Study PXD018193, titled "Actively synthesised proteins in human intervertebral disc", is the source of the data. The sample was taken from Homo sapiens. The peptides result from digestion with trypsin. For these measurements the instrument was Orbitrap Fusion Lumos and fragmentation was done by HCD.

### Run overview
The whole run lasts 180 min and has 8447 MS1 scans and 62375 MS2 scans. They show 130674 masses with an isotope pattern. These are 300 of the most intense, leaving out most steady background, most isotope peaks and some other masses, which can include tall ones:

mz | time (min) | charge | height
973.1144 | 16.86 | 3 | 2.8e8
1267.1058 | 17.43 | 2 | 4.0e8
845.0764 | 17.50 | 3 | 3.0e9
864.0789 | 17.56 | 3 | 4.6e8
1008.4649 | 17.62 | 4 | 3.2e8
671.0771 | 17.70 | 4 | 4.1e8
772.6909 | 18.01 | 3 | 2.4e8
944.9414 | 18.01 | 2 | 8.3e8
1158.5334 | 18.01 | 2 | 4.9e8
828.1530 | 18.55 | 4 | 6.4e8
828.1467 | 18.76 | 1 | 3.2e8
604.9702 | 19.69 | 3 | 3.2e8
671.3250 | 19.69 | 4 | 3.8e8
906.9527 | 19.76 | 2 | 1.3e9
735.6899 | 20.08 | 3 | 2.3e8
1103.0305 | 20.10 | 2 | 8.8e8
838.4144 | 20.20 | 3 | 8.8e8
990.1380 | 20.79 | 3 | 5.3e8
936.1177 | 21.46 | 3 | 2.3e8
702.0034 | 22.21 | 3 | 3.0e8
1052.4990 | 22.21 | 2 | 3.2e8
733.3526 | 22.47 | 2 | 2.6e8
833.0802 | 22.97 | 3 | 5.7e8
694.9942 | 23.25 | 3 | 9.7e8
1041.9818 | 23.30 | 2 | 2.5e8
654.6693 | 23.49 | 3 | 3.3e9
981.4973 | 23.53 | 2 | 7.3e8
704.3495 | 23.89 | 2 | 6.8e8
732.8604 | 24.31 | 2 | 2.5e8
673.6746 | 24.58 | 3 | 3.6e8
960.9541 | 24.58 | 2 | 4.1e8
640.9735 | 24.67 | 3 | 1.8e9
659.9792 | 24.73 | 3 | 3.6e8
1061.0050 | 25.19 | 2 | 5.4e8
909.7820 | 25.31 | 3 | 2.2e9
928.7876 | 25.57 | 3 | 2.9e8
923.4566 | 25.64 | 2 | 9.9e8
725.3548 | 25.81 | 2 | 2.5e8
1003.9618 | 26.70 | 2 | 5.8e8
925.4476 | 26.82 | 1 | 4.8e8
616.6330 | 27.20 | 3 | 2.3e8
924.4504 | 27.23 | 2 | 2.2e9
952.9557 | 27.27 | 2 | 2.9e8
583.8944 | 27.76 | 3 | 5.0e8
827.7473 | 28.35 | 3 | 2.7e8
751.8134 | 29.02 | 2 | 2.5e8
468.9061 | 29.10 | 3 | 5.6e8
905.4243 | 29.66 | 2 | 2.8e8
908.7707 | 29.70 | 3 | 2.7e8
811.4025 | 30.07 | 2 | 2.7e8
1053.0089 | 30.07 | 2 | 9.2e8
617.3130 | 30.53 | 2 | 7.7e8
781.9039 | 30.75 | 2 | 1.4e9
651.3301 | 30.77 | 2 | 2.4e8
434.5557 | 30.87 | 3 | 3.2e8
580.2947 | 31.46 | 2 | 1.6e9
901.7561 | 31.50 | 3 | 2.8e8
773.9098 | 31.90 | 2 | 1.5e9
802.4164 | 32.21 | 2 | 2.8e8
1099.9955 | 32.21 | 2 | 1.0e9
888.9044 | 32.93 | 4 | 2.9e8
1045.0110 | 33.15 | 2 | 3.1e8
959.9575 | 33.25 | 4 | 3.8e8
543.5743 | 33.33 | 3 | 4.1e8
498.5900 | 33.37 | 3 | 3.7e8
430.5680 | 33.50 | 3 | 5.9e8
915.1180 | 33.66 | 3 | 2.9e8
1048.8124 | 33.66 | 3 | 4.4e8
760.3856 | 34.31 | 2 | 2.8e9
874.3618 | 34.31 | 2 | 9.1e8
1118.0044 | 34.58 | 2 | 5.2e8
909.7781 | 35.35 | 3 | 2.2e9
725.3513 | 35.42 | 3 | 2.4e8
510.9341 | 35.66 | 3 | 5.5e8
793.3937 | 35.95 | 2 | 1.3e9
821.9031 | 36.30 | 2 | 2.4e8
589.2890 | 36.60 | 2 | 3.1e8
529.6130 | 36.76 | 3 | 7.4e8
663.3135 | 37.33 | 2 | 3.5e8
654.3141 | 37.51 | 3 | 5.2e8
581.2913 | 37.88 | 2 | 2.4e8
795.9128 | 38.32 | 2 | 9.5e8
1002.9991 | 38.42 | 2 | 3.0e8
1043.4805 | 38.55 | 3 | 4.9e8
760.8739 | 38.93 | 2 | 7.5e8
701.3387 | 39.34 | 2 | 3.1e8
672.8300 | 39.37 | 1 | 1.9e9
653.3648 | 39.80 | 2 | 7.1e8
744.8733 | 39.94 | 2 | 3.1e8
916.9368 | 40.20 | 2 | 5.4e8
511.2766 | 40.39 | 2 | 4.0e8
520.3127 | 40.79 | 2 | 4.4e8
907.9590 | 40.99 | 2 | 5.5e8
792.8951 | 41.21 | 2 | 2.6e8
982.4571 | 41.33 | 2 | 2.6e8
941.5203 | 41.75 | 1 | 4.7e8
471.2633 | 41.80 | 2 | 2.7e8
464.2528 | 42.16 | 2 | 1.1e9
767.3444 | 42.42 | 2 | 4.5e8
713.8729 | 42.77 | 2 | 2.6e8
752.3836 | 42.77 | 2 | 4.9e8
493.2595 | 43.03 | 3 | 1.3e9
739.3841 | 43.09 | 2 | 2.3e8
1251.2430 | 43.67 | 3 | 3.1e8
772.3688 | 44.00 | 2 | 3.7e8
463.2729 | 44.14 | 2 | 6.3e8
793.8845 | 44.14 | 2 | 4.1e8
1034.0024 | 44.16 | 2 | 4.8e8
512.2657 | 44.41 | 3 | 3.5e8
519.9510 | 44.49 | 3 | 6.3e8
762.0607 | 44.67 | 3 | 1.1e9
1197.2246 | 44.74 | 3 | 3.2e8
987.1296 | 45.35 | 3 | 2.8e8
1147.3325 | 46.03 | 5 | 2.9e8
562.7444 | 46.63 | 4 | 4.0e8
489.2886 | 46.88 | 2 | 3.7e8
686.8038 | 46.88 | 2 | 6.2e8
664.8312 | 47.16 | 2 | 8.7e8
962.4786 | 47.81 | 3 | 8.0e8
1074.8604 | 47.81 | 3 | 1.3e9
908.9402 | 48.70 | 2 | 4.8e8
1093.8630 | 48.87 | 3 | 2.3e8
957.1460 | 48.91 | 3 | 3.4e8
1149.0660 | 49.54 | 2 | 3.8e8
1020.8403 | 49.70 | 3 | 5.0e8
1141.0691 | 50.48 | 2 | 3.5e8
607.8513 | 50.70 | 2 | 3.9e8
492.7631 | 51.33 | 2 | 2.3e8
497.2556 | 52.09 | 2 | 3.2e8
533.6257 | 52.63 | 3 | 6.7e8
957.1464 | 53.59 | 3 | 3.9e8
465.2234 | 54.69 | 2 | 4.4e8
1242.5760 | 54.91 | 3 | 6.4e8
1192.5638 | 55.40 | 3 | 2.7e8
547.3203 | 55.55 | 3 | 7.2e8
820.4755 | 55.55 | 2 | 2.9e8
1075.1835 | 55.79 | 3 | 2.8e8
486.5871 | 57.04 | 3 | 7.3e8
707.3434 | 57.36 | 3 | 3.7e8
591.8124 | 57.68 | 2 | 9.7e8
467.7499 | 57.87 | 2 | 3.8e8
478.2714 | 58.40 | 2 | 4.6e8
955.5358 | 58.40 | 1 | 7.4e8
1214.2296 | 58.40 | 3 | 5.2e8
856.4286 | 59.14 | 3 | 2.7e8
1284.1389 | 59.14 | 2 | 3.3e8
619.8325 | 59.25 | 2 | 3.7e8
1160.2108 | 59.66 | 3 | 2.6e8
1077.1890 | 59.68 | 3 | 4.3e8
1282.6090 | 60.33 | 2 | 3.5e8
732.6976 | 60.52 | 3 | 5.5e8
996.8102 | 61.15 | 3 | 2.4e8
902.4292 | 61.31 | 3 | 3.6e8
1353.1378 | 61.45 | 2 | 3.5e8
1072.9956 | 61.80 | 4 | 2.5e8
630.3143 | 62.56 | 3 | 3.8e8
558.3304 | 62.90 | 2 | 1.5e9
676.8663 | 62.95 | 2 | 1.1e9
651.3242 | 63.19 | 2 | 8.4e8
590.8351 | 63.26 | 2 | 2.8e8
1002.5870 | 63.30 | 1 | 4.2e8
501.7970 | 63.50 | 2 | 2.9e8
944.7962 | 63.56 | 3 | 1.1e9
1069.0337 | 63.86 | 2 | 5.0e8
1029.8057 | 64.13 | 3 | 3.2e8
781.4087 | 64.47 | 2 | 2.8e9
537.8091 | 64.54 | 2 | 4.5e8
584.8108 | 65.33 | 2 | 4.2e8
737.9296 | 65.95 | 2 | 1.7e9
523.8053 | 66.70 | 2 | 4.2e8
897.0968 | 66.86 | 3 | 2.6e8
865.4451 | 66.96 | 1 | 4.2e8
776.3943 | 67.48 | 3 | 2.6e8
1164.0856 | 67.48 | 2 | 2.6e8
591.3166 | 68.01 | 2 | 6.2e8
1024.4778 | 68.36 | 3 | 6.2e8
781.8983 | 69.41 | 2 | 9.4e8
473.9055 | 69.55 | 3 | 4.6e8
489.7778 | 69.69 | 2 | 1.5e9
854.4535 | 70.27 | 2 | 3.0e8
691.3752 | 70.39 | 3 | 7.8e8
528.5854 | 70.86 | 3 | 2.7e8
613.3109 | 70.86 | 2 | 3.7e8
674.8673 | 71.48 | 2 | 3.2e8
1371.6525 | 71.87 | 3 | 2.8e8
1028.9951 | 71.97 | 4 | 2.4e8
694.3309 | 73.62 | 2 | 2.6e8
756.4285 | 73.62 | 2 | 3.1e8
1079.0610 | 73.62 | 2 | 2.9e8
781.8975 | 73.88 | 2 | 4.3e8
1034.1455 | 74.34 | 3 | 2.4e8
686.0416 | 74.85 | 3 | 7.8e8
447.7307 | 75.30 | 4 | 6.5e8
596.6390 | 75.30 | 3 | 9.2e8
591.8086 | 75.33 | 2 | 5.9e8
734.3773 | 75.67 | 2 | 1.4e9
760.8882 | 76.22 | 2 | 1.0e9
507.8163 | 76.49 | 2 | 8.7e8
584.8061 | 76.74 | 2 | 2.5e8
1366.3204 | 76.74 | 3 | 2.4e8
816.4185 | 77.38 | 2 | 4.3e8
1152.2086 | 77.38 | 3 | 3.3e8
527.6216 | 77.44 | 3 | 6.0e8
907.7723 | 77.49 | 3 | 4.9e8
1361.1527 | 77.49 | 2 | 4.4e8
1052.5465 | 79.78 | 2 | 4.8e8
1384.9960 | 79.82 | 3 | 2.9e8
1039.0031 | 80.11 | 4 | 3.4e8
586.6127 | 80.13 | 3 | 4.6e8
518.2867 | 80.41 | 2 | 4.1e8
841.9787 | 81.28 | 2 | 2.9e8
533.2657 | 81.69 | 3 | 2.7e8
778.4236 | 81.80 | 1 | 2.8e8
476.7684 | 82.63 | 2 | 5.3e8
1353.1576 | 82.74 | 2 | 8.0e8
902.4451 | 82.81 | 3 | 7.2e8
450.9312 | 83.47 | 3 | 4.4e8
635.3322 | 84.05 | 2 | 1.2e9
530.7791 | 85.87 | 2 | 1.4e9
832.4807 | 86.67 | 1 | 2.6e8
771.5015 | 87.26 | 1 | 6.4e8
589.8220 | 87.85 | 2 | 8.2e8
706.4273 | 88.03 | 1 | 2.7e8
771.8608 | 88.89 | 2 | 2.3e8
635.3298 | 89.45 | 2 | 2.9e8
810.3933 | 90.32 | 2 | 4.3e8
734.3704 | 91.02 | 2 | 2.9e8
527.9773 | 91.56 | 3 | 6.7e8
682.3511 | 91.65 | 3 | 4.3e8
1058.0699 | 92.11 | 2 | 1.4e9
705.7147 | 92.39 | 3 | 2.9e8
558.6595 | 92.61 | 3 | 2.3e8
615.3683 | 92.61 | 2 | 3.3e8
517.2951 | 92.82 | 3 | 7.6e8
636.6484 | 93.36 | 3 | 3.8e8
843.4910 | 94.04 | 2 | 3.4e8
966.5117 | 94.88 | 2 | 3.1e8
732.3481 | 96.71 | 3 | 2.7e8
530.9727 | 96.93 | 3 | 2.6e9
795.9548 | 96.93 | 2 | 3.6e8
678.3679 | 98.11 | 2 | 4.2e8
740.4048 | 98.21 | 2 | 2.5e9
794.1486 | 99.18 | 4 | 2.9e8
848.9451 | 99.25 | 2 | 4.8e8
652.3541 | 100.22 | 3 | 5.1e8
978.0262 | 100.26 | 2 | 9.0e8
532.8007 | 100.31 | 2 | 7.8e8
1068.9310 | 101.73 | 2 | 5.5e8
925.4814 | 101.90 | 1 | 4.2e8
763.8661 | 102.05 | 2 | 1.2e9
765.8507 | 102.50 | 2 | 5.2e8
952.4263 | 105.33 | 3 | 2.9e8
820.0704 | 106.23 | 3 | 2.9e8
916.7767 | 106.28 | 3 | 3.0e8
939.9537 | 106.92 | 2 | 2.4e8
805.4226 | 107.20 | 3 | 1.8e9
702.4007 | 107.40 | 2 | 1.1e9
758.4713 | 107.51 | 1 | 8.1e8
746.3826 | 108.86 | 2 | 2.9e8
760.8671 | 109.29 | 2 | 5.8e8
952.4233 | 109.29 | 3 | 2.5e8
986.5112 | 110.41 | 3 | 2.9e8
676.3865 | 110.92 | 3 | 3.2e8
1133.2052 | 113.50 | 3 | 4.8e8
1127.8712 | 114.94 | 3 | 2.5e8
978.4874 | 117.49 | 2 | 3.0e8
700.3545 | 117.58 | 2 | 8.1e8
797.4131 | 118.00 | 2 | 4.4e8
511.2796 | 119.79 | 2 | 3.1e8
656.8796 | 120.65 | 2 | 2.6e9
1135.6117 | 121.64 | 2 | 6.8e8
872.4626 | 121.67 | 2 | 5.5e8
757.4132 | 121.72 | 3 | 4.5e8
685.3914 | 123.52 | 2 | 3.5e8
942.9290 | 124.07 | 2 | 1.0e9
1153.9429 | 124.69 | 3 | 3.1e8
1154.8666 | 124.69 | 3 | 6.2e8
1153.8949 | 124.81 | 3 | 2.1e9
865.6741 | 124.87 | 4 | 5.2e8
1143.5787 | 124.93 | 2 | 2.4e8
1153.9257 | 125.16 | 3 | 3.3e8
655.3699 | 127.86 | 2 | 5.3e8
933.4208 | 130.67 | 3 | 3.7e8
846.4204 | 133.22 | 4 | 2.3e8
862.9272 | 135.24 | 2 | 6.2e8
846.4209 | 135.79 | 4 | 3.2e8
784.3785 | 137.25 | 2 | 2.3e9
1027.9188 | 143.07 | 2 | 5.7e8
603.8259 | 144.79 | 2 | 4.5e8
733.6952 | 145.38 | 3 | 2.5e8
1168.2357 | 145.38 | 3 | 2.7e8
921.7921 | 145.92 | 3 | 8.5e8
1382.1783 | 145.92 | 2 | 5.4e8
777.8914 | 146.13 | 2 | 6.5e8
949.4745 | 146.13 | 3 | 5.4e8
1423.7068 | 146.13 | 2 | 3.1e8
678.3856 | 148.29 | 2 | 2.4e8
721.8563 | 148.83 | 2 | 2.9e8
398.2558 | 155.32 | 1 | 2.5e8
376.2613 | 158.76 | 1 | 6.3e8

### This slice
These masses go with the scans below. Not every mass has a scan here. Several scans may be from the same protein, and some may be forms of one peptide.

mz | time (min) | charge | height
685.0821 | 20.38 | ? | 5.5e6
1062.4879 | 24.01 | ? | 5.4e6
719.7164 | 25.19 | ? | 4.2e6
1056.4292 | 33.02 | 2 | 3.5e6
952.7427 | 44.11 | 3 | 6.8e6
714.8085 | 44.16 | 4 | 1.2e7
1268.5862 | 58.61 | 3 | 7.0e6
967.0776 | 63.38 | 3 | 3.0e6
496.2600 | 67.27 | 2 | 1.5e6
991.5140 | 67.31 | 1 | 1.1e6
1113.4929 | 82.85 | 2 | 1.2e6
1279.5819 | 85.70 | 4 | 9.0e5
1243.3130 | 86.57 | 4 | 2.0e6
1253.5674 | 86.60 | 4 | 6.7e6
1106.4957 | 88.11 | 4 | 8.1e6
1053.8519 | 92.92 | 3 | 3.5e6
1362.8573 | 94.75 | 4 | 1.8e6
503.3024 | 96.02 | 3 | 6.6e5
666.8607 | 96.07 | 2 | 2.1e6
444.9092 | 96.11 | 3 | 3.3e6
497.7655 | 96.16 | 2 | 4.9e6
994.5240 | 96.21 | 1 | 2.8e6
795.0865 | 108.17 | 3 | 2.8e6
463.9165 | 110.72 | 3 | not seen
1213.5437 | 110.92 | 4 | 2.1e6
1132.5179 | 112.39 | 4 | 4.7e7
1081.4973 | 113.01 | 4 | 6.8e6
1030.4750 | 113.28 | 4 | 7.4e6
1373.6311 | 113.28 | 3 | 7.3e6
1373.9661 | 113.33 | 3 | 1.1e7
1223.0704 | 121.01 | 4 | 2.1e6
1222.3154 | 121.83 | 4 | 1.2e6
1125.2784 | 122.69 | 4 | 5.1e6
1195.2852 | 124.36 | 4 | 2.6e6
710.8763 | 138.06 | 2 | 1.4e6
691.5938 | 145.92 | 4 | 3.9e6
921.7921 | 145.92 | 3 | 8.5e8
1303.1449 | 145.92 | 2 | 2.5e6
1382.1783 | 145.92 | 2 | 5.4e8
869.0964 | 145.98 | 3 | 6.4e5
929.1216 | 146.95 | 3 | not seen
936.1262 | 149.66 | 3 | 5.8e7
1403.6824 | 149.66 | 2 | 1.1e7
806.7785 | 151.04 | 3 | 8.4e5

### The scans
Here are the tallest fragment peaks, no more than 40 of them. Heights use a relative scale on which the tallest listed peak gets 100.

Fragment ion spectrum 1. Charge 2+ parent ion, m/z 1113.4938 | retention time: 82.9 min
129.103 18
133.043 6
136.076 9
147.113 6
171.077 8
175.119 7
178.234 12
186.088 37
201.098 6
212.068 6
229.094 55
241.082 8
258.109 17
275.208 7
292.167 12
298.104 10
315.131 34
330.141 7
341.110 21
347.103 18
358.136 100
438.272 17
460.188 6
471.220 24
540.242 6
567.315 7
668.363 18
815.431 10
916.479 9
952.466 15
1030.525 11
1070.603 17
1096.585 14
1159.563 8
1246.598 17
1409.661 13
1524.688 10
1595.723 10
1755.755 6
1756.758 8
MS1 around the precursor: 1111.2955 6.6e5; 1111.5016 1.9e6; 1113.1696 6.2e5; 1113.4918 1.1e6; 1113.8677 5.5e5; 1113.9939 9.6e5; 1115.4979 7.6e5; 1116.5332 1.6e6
Hits: {"(+43.01)-GQELC(+57.02)ADYSENTFTEYKK": "85%"}
Marked peaks: 129.103 [y1-H2O], 133.043 [Imm-C(cam)], 136.076 [Imm-Y], 147.113 [y1], 201.098 [a2], 212.068 [b2-NH3], 229.094 [b2], 258.109 [internal QE], 275.208 [y2], 292.167 [internal YK], 330.141 [a3], 341.110 [b3-NH3], 347.103 [internal C(+57.02)AD], 358.136 [b3], 438.272 [y3], 460.188 [internal LC(+57.02)AD], 471.220 [b4], 567.315 [y4], 668.363 [y5], 815.431 [y6], 916.479 [y7], 1030.525 [y8], 1159.563 [y9], 1246.598 [y10], 1409.661 [y11], 1524.688 [y12], 1595.723 [y13], 1755.755 [y14], 1756.758 [y14 isotope]

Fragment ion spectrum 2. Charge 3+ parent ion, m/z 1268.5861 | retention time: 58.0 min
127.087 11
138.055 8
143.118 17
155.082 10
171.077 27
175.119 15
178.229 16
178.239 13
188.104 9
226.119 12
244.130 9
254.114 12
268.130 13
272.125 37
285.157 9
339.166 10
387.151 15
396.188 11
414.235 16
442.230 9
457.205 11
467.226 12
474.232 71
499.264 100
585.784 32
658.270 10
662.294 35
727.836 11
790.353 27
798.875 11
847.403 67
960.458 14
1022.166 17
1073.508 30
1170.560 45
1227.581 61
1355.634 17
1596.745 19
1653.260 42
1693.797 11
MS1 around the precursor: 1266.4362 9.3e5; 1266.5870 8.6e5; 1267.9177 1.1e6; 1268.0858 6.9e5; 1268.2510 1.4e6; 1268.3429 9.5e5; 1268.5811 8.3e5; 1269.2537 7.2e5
Hits: not identified

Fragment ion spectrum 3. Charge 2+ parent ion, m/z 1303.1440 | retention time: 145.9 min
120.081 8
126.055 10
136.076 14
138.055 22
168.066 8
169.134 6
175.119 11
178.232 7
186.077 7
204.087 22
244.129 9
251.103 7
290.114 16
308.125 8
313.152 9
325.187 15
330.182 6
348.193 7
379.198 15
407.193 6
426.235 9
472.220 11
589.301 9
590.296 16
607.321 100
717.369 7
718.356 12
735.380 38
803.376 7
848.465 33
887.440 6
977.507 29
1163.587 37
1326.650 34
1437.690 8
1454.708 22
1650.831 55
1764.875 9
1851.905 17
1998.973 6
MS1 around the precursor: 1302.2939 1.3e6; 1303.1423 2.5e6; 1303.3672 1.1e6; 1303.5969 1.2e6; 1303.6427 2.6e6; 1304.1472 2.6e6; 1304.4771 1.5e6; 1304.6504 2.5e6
Hits: {"YSGVSLFSNPVQYWEIQPSTFR": "99%"}
Marked peaks: 120.081 [Imm-F], 136.076 [Imm-Y], 175.119 [y1], 244.129 [internal SGV], 251.103 [b2], 290.114 [b3-H2O], 308.125 [b3], 313.152 [internal QPS], 325.187 [internal PVQ], 330.182 [internal SLF-H2O], 348.193 [internal SLF], 379.198 [a4], 407.193 [b4], 426.235 [internal IQPS], 589.301 [b6-H2O], 590.296 [y5-NH3], 607.321 [y5], 717.369 [y6-H2O], 718.356 [y6-NH3], 735.380 [y6], 803.376 [internal PVQYWE], 848.465 [y7], 977.507 [y8], 1163.587 [y9], 1326.650 [y10], 1437.690 [y11-NH3], 1454.708 [y11], 1650.831 [y13], 1764.875 [y14], 1851.905 [y15], 1998.973 [b17]

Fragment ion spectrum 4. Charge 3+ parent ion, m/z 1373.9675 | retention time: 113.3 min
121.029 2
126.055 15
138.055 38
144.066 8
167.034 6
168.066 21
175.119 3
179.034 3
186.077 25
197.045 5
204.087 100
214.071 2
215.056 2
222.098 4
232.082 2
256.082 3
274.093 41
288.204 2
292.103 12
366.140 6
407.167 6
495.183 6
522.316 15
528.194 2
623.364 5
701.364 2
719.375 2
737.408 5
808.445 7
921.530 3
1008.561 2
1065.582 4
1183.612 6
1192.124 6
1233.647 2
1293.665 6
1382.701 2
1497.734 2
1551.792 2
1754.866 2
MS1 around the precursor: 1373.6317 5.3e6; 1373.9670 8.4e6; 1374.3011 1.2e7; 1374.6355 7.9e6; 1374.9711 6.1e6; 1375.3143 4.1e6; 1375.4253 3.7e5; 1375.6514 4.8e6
Hits: {"LGLSFNSISAVDNGSLANTPHLR plus an N-glycan near 1737 Da; its composition is open": "90%"}
Marked peaks: 138.055 [ox HexNAc fragment], 144.066 [ox HexNAc fragment], 168.066 [ox HexNAc-2H2O], 175.119 [y1], 186.077 [ox HexNAc-H2O], 204.087 [ox HexNAc], 288.204 [y2], 366.140 [ox HexHexNAc], 522.316 [y4], 528.194 [ox Hex2HexNAc], 623.364 [y5], 701.364 [b7-H2O], 719.375 [b7], 737.408 [y6], 808.445 [y7], 921.530 [y8], 1008.561 [y9], 1065.582 [y10], 1192.124 [Y0++], 1293.665 [Y1++], 1551.792 [y15]

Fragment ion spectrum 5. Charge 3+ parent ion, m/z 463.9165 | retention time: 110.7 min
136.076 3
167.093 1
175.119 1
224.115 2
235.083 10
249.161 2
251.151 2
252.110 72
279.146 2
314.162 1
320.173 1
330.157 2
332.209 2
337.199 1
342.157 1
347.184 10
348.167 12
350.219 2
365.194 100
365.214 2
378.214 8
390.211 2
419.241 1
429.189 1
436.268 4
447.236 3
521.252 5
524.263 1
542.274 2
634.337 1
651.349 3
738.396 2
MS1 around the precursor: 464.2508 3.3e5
Hits: {"(+57.02)-HFSLLTIMTNR": "30%", "H(+57.02)FSLLTIMTNR": "5%"}
Marked peaks, taking the likeliest candidate: 167.093 [a1], 175.119 [y1], 314.162 [a2], 342.157 [b2], 390.211 [y3], 429.189 [b3], 521.252 [y4], 524.263 [b4-H2O], 542.274 [b4], 634.337 [y5], 738.396 [b6-H2O]

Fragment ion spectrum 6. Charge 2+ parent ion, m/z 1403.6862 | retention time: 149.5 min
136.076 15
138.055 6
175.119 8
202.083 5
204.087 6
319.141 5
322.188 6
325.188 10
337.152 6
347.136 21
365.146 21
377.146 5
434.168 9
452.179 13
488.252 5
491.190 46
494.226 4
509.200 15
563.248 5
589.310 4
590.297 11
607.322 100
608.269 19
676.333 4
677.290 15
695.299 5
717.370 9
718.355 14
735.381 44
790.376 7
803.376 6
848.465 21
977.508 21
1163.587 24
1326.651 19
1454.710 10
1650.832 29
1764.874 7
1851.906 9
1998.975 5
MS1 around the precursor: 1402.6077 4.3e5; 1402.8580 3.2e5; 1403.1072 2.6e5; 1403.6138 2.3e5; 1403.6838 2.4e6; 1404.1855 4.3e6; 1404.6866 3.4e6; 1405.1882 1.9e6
Compared with scan 3, the neutral mass is about 201.08 Da heavier. Shared peaks include that scan's y7, y8, y9, y10, y11, y13, y14 and y15. Moved by the same mass: that scan's b2 to 452.179 (b4 here), b3 to 509.200 (b5 here), b4 to 608.269 (b6 here).
Hits: {"(+43.01)-ASYSGVSLFSNPVQYWEIQPSTFR": "90%"}
Marked peaks: 136.076 [Imm-Y], 175.119 [y1], 202.083 [b2], 322.188 [y2], 325.188 [internal PVQ], 337.152 [a3], 347.136 [b3-H2O], 365.146 [b3], 434.168 [b4-H2O], 452.179 [b4], 488.252 [internal PVQY], 491.190 [b5-H2O], 509.200 [b5], 589.310 [y5-H2O], 590.297 [y5-NH3], 607.322 [y5], 608.269 [b6], 677.290 [b7-H2O], 695.299 [b7], 717.370 [y6-H2O], 718.355 [y6-NH3], 735.381 [y6], 790.376 [b8-H2O], 803.376 [internal PVQYWE], 848.465 [y7], 977.508 [y8], 1163.587 [y9], 1326.651 [y10], 1454.710 [y11], 1650.832 [y13], 1764.874 [y14], 1851.906 [y15], 1998.975 [y16]

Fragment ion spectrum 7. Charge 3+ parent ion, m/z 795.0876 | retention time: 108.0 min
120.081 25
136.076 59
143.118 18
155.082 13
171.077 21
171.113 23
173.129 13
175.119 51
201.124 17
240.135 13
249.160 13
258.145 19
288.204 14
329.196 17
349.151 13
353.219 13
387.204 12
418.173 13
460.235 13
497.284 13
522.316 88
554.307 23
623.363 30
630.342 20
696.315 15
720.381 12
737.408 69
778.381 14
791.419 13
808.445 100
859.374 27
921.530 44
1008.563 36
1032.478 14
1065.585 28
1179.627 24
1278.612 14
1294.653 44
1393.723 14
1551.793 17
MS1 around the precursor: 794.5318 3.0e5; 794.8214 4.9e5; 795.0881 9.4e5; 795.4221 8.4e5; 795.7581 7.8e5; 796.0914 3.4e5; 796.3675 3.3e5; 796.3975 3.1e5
Hits: {"LGLSFNSISAVDNGSLANTPHLR": "95%"}
Marked peaks: 120.081 [Imm-F], 143.118 [a2], 171.113 [b2], 173.129 [internal LS-CO], 175.119 [y1], 201.124 [internal LS], 240.135 [internal GLS-H2O], 258.145 [internal GLS], 288.204 [y2], 349.151 [internal SFN], 353.219 [b4-H2O], 522.316 [y4], 623.363 [y5], 720.381 [y6-NH3], 737.408 [y6], 791.419 [y7-NH3], 808.445 [y7], 921.530 [y8], 1008.563 [y9], 1065.585 [y10], 1179.627 [y11], 1294.653 [y12], 1393.723 [y13], 1551.793 [y15]

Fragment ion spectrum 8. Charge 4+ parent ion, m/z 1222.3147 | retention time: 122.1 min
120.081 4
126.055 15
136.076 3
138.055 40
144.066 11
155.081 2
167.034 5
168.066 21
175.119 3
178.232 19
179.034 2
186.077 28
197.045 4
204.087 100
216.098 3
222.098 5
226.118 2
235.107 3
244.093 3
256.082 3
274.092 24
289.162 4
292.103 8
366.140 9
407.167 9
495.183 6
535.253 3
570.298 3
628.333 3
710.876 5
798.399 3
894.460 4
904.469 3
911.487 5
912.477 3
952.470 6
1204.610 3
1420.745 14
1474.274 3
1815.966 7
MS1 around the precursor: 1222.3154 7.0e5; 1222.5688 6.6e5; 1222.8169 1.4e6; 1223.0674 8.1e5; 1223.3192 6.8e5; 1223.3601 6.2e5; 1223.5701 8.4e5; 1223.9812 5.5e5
Hits: unassigned

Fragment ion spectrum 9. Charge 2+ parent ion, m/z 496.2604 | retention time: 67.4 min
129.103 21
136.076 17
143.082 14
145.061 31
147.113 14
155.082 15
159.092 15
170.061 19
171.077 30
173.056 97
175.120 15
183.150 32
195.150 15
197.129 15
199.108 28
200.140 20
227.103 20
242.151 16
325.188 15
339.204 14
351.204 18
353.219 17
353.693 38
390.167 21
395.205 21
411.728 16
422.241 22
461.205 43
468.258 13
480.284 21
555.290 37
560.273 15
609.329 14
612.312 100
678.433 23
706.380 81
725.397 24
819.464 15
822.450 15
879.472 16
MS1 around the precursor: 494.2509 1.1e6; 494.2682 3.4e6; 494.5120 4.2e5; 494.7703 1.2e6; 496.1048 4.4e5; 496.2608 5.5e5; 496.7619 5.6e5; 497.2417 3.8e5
Hits: {"(+43.01)-ELPEYAVK": "90%"}
Marked peaks: 129.103 [y1-H2O], 136.076 [Imm-Y], 145.061 [a1], 147.113 [y1], 173.056 [b1], 353.693 [y6++], 390.167 [internal PEY], 461.205 [internal PEYA], 480.284 [y4], 560.273 [internal PEYAV], 609.329 [y5], 706.380 [y6], 819.464 [y7]

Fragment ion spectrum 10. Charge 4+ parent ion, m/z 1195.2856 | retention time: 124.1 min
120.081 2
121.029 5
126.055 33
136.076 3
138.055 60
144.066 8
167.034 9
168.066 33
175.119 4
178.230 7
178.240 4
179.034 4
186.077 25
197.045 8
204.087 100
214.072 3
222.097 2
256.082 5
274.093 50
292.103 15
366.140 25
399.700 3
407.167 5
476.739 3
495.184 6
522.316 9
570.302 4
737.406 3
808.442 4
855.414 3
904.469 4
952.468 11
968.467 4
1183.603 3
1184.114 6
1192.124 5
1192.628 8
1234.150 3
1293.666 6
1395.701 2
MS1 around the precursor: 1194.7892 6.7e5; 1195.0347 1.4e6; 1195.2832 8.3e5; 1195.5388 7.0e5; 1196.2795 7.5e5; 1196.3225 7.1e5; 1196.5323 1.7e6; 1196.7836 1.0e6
Hits: unidentified

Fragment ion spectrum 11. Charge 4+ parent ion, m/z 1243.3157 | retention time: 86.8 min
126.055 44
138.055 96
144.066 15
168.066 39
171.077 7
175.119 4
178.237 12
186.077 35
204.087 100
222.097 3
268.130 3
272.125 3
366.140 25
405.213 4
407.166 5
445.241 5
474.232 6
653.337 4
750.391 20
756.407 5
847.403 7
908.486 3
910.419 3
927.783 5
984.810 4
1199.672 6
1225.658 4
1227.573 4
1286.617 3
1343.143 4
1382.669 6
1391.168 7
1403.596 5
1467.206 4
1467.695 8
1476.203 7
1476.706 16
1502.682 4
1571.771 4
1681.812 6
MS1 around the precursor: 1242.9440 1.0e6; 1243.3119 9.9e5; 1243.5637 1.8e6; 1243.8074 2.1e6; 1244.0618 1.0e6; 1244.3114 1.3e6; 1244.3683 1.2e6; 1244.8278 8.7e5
Hits: no confident match

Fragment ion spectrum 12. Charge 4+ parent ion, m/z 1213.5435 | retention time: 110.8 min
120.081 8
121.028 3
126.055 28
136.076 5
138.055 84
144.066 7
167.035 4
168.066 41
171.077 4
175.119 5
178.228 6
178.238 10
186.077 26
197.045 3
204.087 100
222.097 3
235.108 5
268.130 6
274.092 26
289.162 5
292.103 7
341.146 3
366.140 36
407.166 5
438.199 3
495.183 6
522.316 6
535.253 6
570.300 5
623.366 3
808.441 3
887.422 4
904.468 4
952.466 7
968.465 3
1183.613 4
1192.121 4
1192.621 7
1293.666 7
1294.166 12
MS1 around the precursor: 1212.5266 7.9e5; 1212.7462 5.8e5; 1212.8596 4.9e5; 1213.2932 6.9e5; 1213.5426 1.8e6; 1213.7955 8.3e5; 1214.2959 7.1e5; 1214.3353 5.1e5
Hits: unassigned

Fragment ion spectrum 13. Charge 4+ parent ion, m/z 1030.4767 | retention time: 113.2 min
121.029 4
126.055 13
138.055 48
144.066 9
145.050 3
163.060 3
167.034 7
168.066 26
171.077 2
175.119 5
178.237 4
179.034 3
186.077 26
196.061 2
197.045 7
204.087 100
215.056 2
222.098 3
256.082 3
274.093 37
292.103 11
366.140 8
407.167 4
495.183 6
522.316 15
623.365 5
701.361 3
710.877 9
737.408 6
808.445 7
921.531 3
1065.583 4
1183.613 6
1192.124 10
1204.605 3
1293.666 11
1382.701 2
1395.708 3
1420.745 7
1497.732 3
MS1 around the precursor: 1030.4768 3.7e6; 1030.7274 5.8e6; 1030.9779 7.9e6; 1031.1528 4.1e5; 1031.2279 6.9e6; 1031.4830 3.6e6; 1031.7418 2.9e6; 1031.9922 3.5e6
Hits: {"LGLSFNSISAVDNGSLANTPHLR carrying about 1736 Da of N-glycan of unsettled composition": "90%"}
Marked peaks: 138.055 [ox HexNAc fragment], 144.066 [ox HexNAc fragment], 168.066 [ox HexNAc-2H2O], 175.119 [y1], 186.077 [ox HexNAc-H2O], 204.087 [ox HexNAc], 274.093 [ox NeuAc-H2O], 292.103 [ox NeuAc], 366.140 [ox HexHexNAc], 522.316 [y4], 623.365 [y5], 701.361 [b7-H2O], 737.408 [y6], 808.445 [y7], 921.531 [y8], 1065.583 [y10], 1192.124 [Y0++], 1293.666 [Y1++]

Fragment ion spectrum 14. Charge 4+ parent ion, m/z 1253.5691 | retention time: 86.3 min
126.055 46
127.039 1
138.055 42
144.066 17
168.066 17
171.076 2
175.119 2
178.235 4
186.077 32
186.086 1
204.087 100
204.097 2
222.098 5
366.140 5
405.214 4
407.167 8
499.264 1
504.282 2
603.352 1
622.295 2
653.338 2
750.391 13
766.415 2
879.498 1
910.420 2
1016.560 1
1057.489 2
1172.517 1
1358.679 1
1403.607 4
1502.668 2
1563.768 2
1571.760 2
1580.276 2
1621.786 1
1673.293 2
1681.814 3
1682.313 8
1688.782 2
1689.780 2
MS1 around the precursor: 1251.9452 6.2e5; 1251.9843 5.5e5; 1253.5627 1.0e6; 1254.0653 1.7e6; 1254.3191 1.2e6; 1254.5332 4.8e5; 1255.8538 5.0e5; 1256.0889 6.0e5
Hits: {"YIQVVYLHNNNISVVGSSDFC(+57.02)PPGHNTK with an N-glycan of about 1851 Da, composition not settled, taking the precursor as the M+1 isotope peak": "90%"}
Marked peaks: 138.055 [ox HexNAc fragment], 144.066 [ox HexNAc fragment], 168.066 [ox HexNAc-2H2O], 186.077 [ox HexNAc-H2O], 204.087 [ox HexNAc], 366.140 [ox HexHexNAc], 405.214 [b3], 499.264 [y4], 504.282 [b4], 603.352 [b5], 653.338 [y6], 750.391 [y7], 766.415 [b6], 879.498 [b7], 910.420 [y8], 1016.560 [b8], 1057.489 [y9], 1172.517 [y10], 1358.679 [b11], 1403.607 [y13], 1502.668 [y14], 1580.276 [Y0++], 1681.814 [Y1++], 1682.313 [Y1++ isotope], 1688.782 [y16], 1689.780 [y16 isotope]

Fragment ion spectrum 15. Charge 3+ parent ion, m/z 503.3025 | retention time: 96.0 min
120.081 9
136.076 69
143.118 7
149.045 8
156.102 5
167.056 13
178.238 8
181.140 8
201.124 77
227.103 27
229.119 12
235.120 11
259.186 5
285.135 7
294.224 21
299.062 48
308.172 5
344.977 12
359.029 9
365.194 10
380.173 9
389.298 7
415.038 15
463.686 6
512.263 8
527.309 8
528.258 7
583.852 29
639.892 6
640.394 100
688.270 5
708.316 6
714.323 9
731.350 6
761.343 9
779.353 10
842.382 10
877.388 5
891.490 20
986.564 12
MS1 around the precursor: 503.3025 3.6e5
Hits: {"DILLR(+6.02)PELEELR(+6.02)": "99%"}
Marked peaks: 181.140 [y1], 201.124 [a2], 227.103 [internal PE], 229.119 [b2], 294.224 [y2], 389.298 [internal LLR(+6.02)], 527.309 [y8++], 583.852 [y9++], 640.394 [y10++], 891.490 [y7]

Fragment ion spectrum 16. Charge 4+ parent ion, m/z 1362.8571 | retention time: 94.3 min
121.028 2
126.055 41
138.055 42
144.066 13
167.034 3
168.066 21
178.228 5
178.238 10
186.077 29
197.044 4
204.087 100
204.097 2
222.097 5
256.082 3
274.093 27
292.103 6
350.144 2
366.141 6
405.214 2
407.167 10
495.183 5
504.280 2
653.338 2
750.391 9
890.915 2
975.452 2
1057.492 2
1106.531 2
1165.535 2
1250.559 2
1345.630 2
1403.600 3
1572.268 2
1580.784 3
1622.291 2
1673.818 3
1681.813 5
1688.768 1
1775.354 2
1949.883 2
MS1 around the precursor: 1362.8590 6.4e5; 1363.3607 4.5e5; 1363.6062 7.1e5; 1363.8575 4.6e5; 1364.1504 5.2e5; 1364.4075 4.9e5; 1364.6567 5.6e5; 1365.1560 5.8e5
Hits: none found

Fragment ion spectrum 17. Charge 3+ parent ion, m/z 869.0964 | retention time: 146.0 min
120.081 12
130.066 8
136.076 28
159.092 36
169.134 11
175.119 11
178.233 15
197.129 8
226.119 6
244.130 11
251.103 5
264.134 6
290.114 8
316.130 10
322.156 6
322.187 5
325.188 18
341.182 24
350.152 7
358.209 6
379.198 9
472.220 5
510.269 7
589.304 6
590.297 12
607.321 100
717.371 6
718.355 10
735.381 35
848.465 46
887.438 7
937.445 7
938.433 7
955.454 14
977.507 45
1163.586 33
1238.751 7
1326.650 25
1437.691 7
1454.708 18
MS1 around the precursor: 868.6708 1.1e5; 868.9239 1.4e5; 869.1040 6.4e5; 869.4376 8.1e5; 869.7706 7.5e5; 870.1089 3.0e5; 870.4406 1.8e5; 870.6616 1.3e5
Same neutral mass as scan 3, at another charge and at about the same time. The peaks in common include scan 3's b2, y1, y6, y7, y8, y9, y10 and y11.
Hits: {"YSGVSLFSNPVQYWEIQPSTFR": "99%"}
Marked peaks: 120.081 [Imm-F], 136.076 [Imm-Y], 159.092 [Imm-W], 169.134 [internal PV-CO], 175.119 [y1], 197.129 [internal PV], 226.119 [internal QP], 244.130 [internal SGV], 251.103 [b2], 290.114 [b3-H2O], 316.130 [internal WE], 322.156 [internal YW-CO], 322.187 [y2], 325.188 [internal PVQ], 350.152 [internal YW], 510.269 [y4], 589.304 [b6-H2O], 590.297 [y5-NH3], 717.371 [y6-H2O], 718.355 [y6-NH3], 735.381 [y6], 848.465 [y7], 937.445 [b9-H2O], 938.433 [b9-NH3], 955.454 [b9], 977.507 [y8], 1163.586 [y9], 1326.650 [y10], 1437.691 [y11-NH3], 1454.708 [y11]

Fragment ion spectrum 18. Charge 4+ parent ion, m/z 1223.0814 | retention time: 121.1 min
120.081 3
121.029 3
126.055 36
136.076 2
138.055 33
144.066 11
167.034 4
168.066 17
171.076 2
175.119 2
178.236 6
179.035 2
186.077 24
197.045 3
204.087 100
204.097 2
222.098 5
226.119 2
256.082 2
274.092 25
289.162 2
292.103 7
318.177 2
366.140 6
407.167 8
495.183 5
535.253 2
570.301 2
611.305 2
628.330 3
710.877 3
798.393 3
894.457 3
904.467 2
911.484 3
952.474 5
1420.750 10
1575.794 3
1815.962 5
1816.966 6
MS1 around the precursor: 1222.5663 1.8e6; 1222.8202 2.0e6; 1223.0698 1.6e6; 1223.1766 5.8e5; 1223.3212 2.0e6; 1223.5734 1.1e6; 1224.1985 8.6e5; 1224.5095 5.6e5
Hits: no reliable match

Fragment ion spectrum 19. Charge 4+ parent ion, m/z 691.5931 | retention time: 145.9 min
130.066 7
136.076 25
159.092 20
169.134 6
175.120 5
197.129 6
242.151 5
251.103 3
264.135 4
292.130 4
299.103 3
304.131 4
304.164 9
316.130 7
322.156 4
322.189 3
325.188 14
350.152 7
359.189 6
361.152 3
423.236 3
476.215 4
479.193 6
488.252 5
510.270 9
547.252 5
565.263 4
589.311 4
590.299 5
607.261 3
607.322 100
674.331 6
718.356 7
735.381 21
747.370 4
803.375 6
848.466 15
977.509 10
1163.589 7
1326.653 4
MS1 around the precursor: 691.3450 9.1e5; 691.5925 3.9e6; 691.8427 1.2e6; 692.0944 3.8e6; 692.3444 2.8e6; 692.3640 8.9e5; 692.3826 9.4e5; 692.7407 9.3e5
Relative to scan 6, this peptide measures about 43.01 Da lighter. Recurring here: scan 6's y1, y2, y5, y6, y7, y8, y9 and y10. Shifted by that mass: scan 6's b6 to 565.263.
Hits: {"ASYSGVSLFSNPVQYWEIQPSTFR": "90%"}
Marked peaks: 136.076 [Imm-Y], 159.092 [Imm-W], 169.134 [internal PV-CO], 175.120 [y1], 197.129 [internal PV], 242.151 [internal IQ], 251.103 [internal SY], 264.135 [internal QY-CO], 292.130 [internal QY], 304.131 [b3-H2O], 304.164 [y5++], 316.130 [internal WE], 322.156 [internal YW-CO], 322.189 [y2], 325.188 [internal PVQ], 350.152 [internal YW], 359.189 [y6-H2O++], 423.236 [y3], 479.193 [internal YWE], 488.252 [internal PVQY], 510.270 [y4], 547.252 [b6-H2O], 565.263 [b6], 589.311 [y5-H2O], 590.299 [y5-NH3], 607.322 [y5], 674.331 [internal PVQYW], 718.356 [y6-NH3], 735.381 [y6], 747.370 [b8-H2O], 803.375 [internal PVQYWE], 848.466 [y7], 977.509 [y8], 1163.589 [y9], 1326.653 [y10]

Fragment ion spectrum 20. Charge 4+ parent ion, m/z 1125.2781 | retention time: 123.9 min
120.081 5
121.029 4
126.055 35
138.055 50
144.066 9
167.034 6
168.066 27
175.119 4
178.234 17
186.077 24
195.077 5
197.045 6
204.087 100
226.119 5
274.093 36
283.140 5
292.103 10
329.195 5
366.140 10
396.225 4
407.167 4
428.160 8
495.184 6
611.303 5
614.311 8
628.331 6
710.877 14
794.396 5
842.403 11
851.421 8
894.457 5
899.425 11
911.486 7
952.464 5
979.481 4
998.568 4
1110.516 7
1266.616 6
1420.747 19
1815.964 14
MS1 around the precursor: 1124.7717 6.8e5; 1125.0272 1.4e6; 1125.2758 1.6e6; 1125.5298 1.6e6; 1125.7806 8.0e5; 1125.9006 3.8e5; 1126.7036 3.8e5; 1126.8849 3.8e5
Hits: not identified

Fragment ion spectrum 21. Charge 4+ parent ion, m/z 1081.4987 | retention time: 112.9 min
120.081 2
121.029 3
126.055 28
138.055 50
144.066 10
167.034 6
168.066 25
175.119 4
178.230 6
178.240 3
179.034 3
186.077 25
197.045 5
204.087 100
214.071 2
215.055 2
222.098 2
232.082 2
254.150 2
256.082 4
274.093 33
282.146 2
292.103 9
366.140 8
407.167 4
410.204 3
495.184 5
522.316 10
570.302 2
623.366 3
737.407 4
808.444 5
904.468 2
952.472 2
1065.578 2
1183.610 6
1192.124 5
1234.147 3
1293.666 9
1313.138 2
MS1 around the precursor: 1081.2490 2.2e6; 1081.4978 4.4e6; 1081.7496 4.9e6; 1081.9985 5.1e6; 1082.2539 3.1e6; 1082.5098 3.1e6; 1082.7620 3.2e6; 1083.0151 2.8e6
Hits: {"LGLSFNSISAVDNGSLANTPHLR plus an N-glycan near 1940 Da; its composition is open": "90%"}
Marked peaks: 120.081 [Imm-F], 138.055 [ox HexNAc fragment], 144.066 [ox HexNAc fragment], 168.066 [ox HexNAc-2H2O], 175.119 [y1], 186.077 [ox HexNAc-H2O], 204.087 [ox HexNAc], 366.140 [ox HexHexNAc], 522.316 [y4], 623.366 [y5], 737.407 [y6], 808.444 [y7], 1065.578 [y10], 1192.124 [Y0++], 1293.666 [Y1++]

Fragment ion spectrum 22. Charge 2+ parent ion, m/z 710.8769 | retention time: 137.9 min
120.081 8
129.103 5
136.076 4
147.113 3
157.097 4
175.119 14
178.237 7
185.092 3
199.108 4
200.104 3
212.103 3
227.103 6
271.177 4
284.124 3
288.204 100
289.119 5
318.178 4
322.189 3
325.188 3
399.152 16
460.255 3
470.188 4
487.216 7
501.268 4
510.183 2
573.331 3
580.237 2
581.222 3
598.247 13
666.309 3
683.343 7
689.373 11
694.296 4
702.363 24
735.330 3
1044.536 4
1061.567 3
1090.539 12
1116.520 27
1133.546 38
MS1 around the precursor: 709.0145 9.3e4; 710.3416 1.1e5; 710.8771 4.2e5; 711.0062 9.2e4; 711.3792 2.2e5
Hits: no confident match

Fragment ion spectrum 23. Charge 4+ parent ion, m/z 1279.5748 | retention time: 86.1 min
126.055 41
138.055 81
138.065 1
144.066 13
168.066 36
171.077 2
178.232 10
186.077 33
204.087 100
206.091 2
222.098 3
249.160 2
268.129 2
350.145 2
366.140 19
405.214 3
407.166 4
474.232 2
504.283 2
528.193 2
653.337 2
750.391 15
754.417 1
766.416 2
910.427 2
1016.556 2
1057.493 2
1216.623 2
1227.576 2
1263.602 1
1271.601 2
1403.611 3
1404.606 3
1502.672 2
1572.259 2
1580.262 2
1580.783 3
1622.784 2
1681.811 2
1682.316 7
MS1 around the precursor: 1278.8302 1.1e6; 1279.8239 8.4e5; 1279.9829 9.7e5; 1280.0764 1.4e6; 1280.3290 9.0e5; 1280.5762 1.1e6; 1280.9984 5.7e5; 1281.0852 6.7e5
Hits: {"YIQVVYLHNNNISVVGSSDFC(+57.02)PPGHNTK with an N-glycan of about 1956 Da, composition not settled": "90%"}
Marked peaks: 138.055 [ox HexNAc fragment], 144.066 [ox HexNAc fragment], 168.066 [ox HexNAc-2H2O], 186.077 [ox HexNAc-H2O], 204.087 [ox HexNAc], 249.160 [a2], 366.140 [ox HexHexNAc], 405.214 [b3], 504.283 [b4], 528.193 [ox Hex2HexNAc], 653.337 [y6], 750.391 [y7], 766.416 [b6], 910.427 [y8], 1016.556 [b8], 1057.493 [y9], 1403.611 [y13], 1404.606 [y13 isotope], 1502.672 [y14], 1580.262 [Y0++], 1681.811 [Y1++], 1682.316 [Y1++ isotope]

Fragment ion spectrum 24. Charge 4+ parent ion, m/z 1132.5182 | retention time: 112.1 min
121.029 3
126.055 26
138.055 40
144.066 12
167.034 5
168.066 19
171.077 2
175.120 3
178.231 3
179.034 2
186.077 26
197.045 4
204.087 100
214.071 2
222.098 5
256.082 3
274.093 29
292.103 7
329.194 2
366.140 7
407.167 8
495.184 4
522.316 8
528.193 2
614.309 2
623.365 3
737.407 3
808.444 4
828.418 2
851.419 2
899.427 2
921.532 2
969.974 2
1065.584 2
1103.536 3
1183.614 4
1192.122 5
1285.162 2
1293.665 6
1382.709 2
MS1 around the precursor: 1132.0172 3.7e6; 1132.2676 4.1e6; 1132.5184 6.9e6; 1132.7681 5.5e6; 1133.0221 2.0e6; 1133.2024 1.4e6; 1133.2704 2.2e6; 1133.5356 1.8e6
Hits: {"LGLSFNSISAVDNGSLANTPHLR plus an N-glycan near 2143 Da; its composition is open, taking the precursor as the M+1 isotope peak": "90%"}
Marked peaks: 138.055 [ox HexNAc fragment], 144.066 [ox HexNAc fragment], 168.066 [ox HexNAc-2H2O], 175.120 [y1], 186.077 [ox HexNAc-H2O], 204.087 [ox HexNAc], 366.140 [ox HexHexNAc], 522.316 [y4], 528.193 [ox Hex2HexNAc], 623.365 [y5], 737.407 [y6], 808.444 [y7], 921.532 [y8], 1065.584 [y10], 1192.122 [Y0++], 1293.665 [Y1++]

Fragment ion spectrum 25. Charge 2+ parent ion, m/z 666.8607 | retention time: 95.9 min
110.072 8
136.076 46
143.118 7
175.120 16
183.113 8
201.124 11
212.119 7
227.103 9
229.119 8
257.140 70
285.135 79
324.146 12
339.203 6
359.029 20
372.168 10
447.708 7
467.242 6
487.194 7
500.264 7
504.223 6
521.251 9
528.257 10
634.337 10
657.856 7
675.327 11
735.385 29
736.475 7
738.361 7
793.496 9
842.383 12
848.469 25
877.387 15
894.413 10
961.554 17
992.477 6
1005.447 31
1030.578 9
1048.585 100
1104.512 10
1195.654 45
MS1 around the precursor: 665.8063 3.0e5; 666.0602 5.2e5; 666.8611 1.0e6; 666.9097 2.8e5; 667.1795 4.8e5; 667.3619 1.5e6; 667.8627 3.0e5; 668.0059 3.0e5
Hits: {"HFSLLTIMTNR": "99%"}
Marked peaks: 110.072 [Imm-H], 175.120 [y1], 183.113 [internal SL-H2O], 201.124 [internal SL], 257.140 [a2], 285.135 [b2], 372.168 [b3], 467.242 [b4-H2O], 504.223 [y4-NH3], 521.251 [y4], 634.337 [y5], 657.856 [parent-H2O++], 735.385 [y6], 848.469 [y7], 961.554 [y8], 1030.578 [y9-H2O], 1048.585 [y9], 1195.654 [y10]

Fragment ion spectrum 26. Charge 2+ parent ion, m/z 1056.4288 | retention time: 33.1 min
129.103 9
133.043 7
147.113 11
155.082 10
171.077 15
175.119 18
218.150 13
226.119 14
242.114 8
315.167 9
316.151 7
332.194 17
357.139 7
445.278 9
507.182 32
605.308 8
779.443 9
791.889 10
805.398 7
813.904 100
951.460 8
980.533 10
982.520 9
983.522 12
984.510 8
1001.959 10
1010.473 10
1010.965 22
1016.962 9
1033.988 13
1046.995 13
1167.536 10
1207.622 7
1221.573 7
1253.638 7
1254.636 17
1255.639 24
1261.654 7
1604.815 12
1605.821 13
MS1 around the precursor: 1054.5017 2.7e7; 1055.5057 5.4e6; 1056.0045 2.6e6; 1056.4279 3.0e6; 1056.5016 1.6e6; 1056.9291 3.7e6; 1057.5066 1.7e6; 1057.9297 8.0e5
Hits: {"(+43.01)-SLDEC(+57.02)C(+57.02)HSESSTAC(+57.02)LNAK": "35%"}
Marked peaks: 129.103 [y1-H2O], 133.043 [Imm-C(cam)], 147.113 [y1], 218.150 [y2], 226.119 [b2-H2O], 315.167 [y3-NH3], 332.194 [y3], 445.278 [y4], 605.308 [y5], 951.460 [y9], 1167.536 [y11]

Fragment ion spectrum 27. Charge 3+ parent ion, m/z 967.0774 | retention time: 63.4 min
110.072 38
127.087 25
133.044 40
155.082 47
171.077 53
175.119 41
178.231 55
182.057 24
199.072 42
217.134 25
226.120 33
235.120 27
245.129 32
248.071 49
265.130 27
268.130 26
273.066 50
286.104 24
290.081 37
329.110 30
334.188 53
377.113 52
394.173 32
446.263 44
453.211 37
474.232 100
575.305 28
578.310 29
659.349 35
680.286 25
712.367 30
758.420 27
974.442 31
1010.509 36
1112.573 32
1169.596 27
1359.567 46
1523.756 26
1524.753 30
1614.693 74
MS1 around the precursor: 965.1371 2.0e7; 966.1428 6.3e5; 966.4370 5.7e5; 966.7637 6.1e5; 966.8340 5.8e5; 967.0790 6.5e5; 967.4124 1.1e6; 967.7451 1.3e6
Hits: unassigned

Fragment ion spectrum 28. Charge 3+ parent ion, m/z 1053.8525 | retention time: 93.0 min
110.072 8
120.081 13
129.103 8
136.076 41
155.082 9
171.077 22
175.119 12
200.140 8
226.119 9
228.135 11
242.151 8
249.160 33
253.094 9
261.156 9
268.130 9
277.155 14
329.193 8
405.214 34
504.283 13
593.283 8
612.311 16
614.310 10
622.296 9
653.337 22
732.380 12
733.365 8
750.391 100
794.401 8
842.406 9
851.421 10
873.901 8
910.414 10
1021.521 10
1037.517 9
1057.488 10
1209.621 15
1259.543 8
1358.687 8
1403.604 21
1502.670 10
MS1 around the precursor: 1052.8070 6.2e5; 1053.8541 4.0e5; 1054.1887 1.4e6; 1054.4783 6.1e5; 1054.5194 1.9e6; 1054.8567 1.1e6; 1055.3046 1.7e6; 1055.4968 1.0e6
Hits: {"YIQVVYLHNNNISVVGSSDFC(+57.02)PPGHNTK": "90%"}
Marked peaks: 110.072 [Imm-H], 120.081 [Imm-F], 129.103 [y1-H2O], 136.076 [Imm-Y], 155.082 [internal PG], 200.140 [internal QV-CO], 228.135 [internal QV], 242.151 [internal IQ], 249.160 [a2], 277.155 [b2], 405.214 [b3], 504.283 [b4], 614.310 [b10-NH3++], 653.337 [y6], 732.380 [y7-H2O], 733.365 [y7-NH3], 750.391 [y7], 910.414 [y8], 1057.488 [y9], 1259.543 [y11], 1358.687 [b11], 1403.604 [y13], 1502.670 [y14]

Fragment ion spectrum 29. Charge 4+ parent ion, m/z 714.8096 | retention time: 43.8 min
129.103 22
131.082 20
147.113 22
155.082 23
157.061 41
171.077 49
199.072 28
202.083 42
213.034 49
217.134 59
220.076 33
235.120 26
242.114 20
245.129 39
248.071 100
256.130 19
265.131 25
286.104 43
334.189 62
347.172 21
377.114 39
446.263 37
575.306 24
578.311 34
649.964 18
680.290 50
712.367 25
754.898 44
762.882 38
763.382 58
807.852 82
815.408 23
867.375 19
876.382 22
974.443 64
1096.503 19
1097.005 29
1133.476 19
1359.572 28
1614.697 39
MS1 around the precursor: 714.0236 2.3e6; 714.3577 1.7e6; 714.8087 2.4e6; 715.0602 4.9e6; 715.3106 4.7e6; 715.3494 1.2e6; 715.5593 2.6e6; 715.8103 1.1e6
Hits: {"SC(+57.02)ESNSPFPVHPGTPEC(+57.02)C(+57.02)THEGLEK": "99%"}
Marked peaks: 129.103 [y1-H2O], 147.113 [y1], 155.082 [internal PG], 202.083 [internal SN], 217.134 [internal PF-CO], 220.076 [a2], 235.120 [internal HP], 245.129 [internal PF], 248.071 [b2], 256.130 [internal PGT], 334.189 [internal PVH], 377.114 [b3], 446.263 [y4], 575.306 [y5], 578.311 [internal PFPVH], 649.964 [y17+++], 680.290 [y11++], 712.367 [y6], 807.852 [y14++], 867.375 [y15-H2O++], 876.382 [y15++], 974.443 [y17++], 1096.503 [y19++], 1097.005 [y19++ isotope], 1133.476 [y9], 1359.572 [y11], 1614.697 [y14]

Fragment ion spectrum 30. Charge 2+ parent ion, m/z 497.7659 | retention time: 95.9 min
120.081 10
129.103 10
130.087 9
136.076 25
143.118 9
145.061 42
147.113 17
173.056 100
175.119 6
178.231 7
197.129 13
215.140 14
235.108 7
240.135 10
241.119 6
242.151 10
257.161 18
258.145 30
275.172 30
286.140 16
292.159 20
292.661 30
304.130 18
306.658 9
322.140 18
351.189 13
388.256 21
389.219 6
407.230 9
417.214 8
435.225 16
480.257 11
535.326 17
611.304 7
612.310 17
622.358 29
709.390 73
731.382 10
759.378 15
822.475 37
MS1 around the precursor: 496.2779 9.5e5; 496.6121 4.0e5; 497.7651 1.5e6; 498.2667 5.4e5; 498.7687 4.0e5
Hits: {"(+43.01)-ELSSFIQK": "90%"}
Marked peaks: 120.081 [Imm-F], 129.103 [y1-H2O], 130.087 [y1-NH3], 145.061 [a1], 147.113 [y1], 173.056 [b1], 235.108 [internal SF], 242.151 [internal IQ], 257.161 [y2-H2O], 258.145 [a2], 275.172 [y2], 286.140 [b2], 304.130 [internal SSF-H2O], 322.140 [internal SSF], 388.256 [y3], 389.219 [internal FIQ], 435.225 [internal LSSF], 535.326 [y4], 622.358 [y5], 709.390 [y6], 822.475 [y7]

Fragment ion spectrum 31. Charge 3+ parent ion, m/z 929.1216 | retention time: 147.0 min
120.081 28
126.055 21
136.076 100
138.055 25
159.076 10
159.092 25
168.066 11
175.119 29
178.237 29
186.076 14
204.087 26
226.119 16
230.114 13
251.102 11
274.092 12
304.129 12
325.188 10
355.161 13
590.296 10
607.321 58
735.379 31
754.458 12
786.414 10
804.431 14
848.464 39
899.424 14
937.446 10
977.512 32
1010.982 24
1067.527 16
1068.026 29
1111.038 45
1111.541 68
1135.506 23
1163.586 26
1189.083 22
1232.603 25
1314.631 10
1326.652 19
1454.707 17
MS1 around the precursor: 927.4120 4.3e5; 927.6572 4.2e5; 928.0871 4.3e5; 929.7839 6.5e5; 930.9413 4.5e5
Hits: not identified

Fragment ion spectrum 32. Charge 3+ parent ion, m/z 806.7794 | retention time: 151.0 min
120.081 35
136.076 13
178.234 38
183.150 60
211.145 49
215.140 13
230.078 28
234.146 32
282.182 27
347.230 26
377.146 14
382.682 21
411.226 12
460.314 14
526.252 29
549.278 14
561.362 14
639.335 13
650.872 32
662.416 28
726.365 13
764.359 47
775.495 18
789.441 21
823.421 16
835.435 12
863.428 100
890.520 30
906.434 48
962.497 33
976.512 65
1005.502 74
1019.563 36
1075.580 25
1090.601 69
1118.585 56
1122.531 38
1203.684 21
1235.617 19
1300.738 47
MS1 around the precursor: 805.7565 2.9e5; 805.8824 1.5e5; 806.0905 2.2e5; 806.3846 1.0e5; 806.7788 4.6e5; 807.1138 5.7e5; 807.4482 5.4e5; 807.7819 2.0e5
Hits: {"(+43.01)-VPTAHLEDVLPLAEDITTILSK": "75%"}
Marked peaks: 183.150 [internal LP-CO], 211.145 [internal LP], 215.140 [internal IT], 234.146 [y2], 282.182 [internal PLA], 347.230 [y3], 411.226 [internal PLAE], 460.314 [y4], 526.252 [internal PLAED], 549.278 [b5], 561.362 [y5], 639.335 [internal PLAEDI], 650.872 [y12++], 662.416 [y6], 775.495 [y7], 890.520 [y8], 906.434 [b8], 1005.502 [b9], 1019.563 [y9], 1090.601 [y10], 1118.585 [b10], 1203.684 [y11], 1300.738 [y12]

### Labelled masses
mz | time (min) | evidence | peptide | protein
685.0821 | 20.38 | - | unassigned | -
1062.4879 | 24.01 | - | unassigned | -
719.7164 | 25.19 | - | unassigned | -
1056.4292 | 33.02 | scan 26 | (+43.01)-SLDEC(+57.02)C(+57.02)HSESSTAC(+57.02)LNAK (only a guess) | GC of Bos taurus, a contaminant, if the peptide is right
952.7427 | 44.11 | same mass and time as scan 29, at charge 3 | SC(+57.02)ESNSPFPVHPGTPEC(+57.02)C(+57.02)THEGLEK | GC of Bos taurus, a contaminant
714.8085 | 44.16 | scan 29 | SC(+57.02)ESNSPFPVHPGTPEC(+57.02)C(+57.02)THEGLEK | GC of Bos taurus, a contaminant
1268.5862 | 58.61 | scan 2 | unassigned | -
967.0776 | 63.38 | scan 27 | unassigned | -
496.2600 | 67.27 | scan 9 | (+43.01)-ELPEYAVK | GC of Bos taurus, a contaminant
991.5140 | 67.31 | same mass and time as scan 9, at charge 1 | (+43.01)-ELPEYAVK | GC of Bos taurus, a contaminant
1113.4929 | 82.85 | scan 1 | (+43.01)-GQELC(+57.02)ADYSENTFTEYKK | GC of Bos taurus, a contaminant
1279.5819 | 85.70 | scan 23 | YIQVVYLHNNNISVVGSSDFC(+57.02)PPGHNTK carrying about 1956 Da of N-glycan of unsettled composition | DCN
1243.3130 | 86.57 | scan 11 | unassigned | -
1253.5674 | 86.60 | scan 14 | YIQVVYLHNNNISVVGSSDFC(+57.02)PPGHNTK plus an N-glycan near 1851 Da; its composition is open, taking the precursor as the M+1 isotope peak | DCN
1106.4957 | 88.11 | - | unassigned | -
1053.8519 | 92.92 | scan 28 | YIQVVYLHNNNISVVGSSDFC(+57.02)PPGHNTK | DCN
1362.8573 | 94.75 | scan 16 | unassigned | -
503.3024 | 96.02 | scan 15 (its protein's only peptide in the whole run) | DILLR(+6.02)PELEELR(+6.02) | CYB5R3 (rests on one peptide)
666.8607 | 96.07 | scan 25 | HFSLLTIMTNR | GC of Bos taurus, a contaminant
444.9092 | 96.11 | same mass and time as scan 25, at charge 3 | HFSLLTIMTNR | GC of Bos taurus, a contaminant
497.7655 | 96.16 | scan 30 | (+43.01)-ELSSFIQK | GC of Bos taurus, a contaminant
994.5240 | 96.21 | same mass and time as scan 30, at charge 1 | (+43.01)-ELSSFIQK | GC of Bos taurus, a contaminant
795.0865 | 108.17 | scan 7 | LGLSFNSISAVDNGSLANTPHLR | DCN
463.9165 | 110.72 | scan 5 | (+57.02)-HFSLLTIMTNR (only a guess) | GC of Bos taurus, a contaminant, if the peptide is right
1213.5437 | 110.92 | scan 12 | unassigned | -
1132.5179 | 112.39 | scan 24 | LGLSFNSISAVDNGSLANTPHLR, glycosylated (about 2143 Da of glycan, composition uncertain), taking the precursor as the M+1 isotope peak | DCN
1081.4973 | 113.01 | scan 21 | LGLSFNSISAVDNGSLANTPHLR with an N-glycan of about 1940 Da, composition not settled | DCN
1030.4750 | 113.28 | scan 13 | LGLSFNSISAVDNGSLANTPHLR carrying about 1736 Da of N-glycan of unsettled composition | DCN
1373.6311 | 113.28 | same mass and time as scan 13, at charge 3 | LGLSFNSISAVDNGSLANTPHLR, glycosylated (about 1736 Da of glycan, composition uncertain) | DCN
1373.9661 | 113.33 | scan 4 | LGLSFNSISAVDNGSLANTPHLR carrying about 1737 Da of N-glycan of unsettled composition | DCN
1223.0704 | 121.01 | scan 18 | unassigned | -
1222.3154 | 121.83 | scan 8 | unassigned | -
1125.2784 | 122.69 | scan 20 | unassigned | -
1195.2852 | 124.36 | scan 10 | unassigned | -
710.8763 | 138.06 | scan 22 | unassigned | -
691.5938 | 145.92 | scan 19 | ASYSGVSLFSNPVQYWEIQPSTFR | DCN
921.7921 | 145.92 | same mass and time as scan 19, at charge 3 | ASYSGVSLFSNPVQYWEIQPSTFR | DCN
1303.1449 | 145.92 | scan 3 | YSGVSLFSNPVQYWEIQPSTFR | DCN
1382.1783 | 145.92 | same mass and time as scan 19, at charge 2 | ASYSGVSLFSNPVQYWEIQPSTFR | DCN
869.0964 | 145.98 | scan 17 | YSGVSLFSNPVQYWEIQPSTFR | DCN
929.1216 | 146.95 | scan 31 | unassigned | -
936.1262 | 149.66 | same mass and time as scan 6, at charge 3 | (+43.01)-ASYSGVSLFSNPVQYWEIQPSTFR | DCN
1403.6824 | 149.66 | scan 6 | (+43.01)-ASYSGVSLFSNPVQYWEIQPSTFR | DCN
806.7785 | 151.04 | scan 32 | (+43.01)-VPTAHLEDVLPLAEDITTILSK (uncertain) | GC of Bos taurus, a contaminant, if the peptide is right

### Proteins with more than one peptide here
- Scans 1, 9, 25, 29 and 30: 5 peptides of Vitamin D-binding protein (GC, Q3MHN5, Bos taurus), a common contaminant. These scans cover residues 95-119, 208-218, 276-283 and 394-419 of its 474 residues. Scans 5, 26 and 32 may belong here too.
- Scans 3, 4, 6, 7, 13, 14, 17, 19, 21, 23, 24 and 28: 4 peptides of Decorin (DCN, P07585). These scans cover residues 250-272, 293-320 and 322-345 of its 359 residues.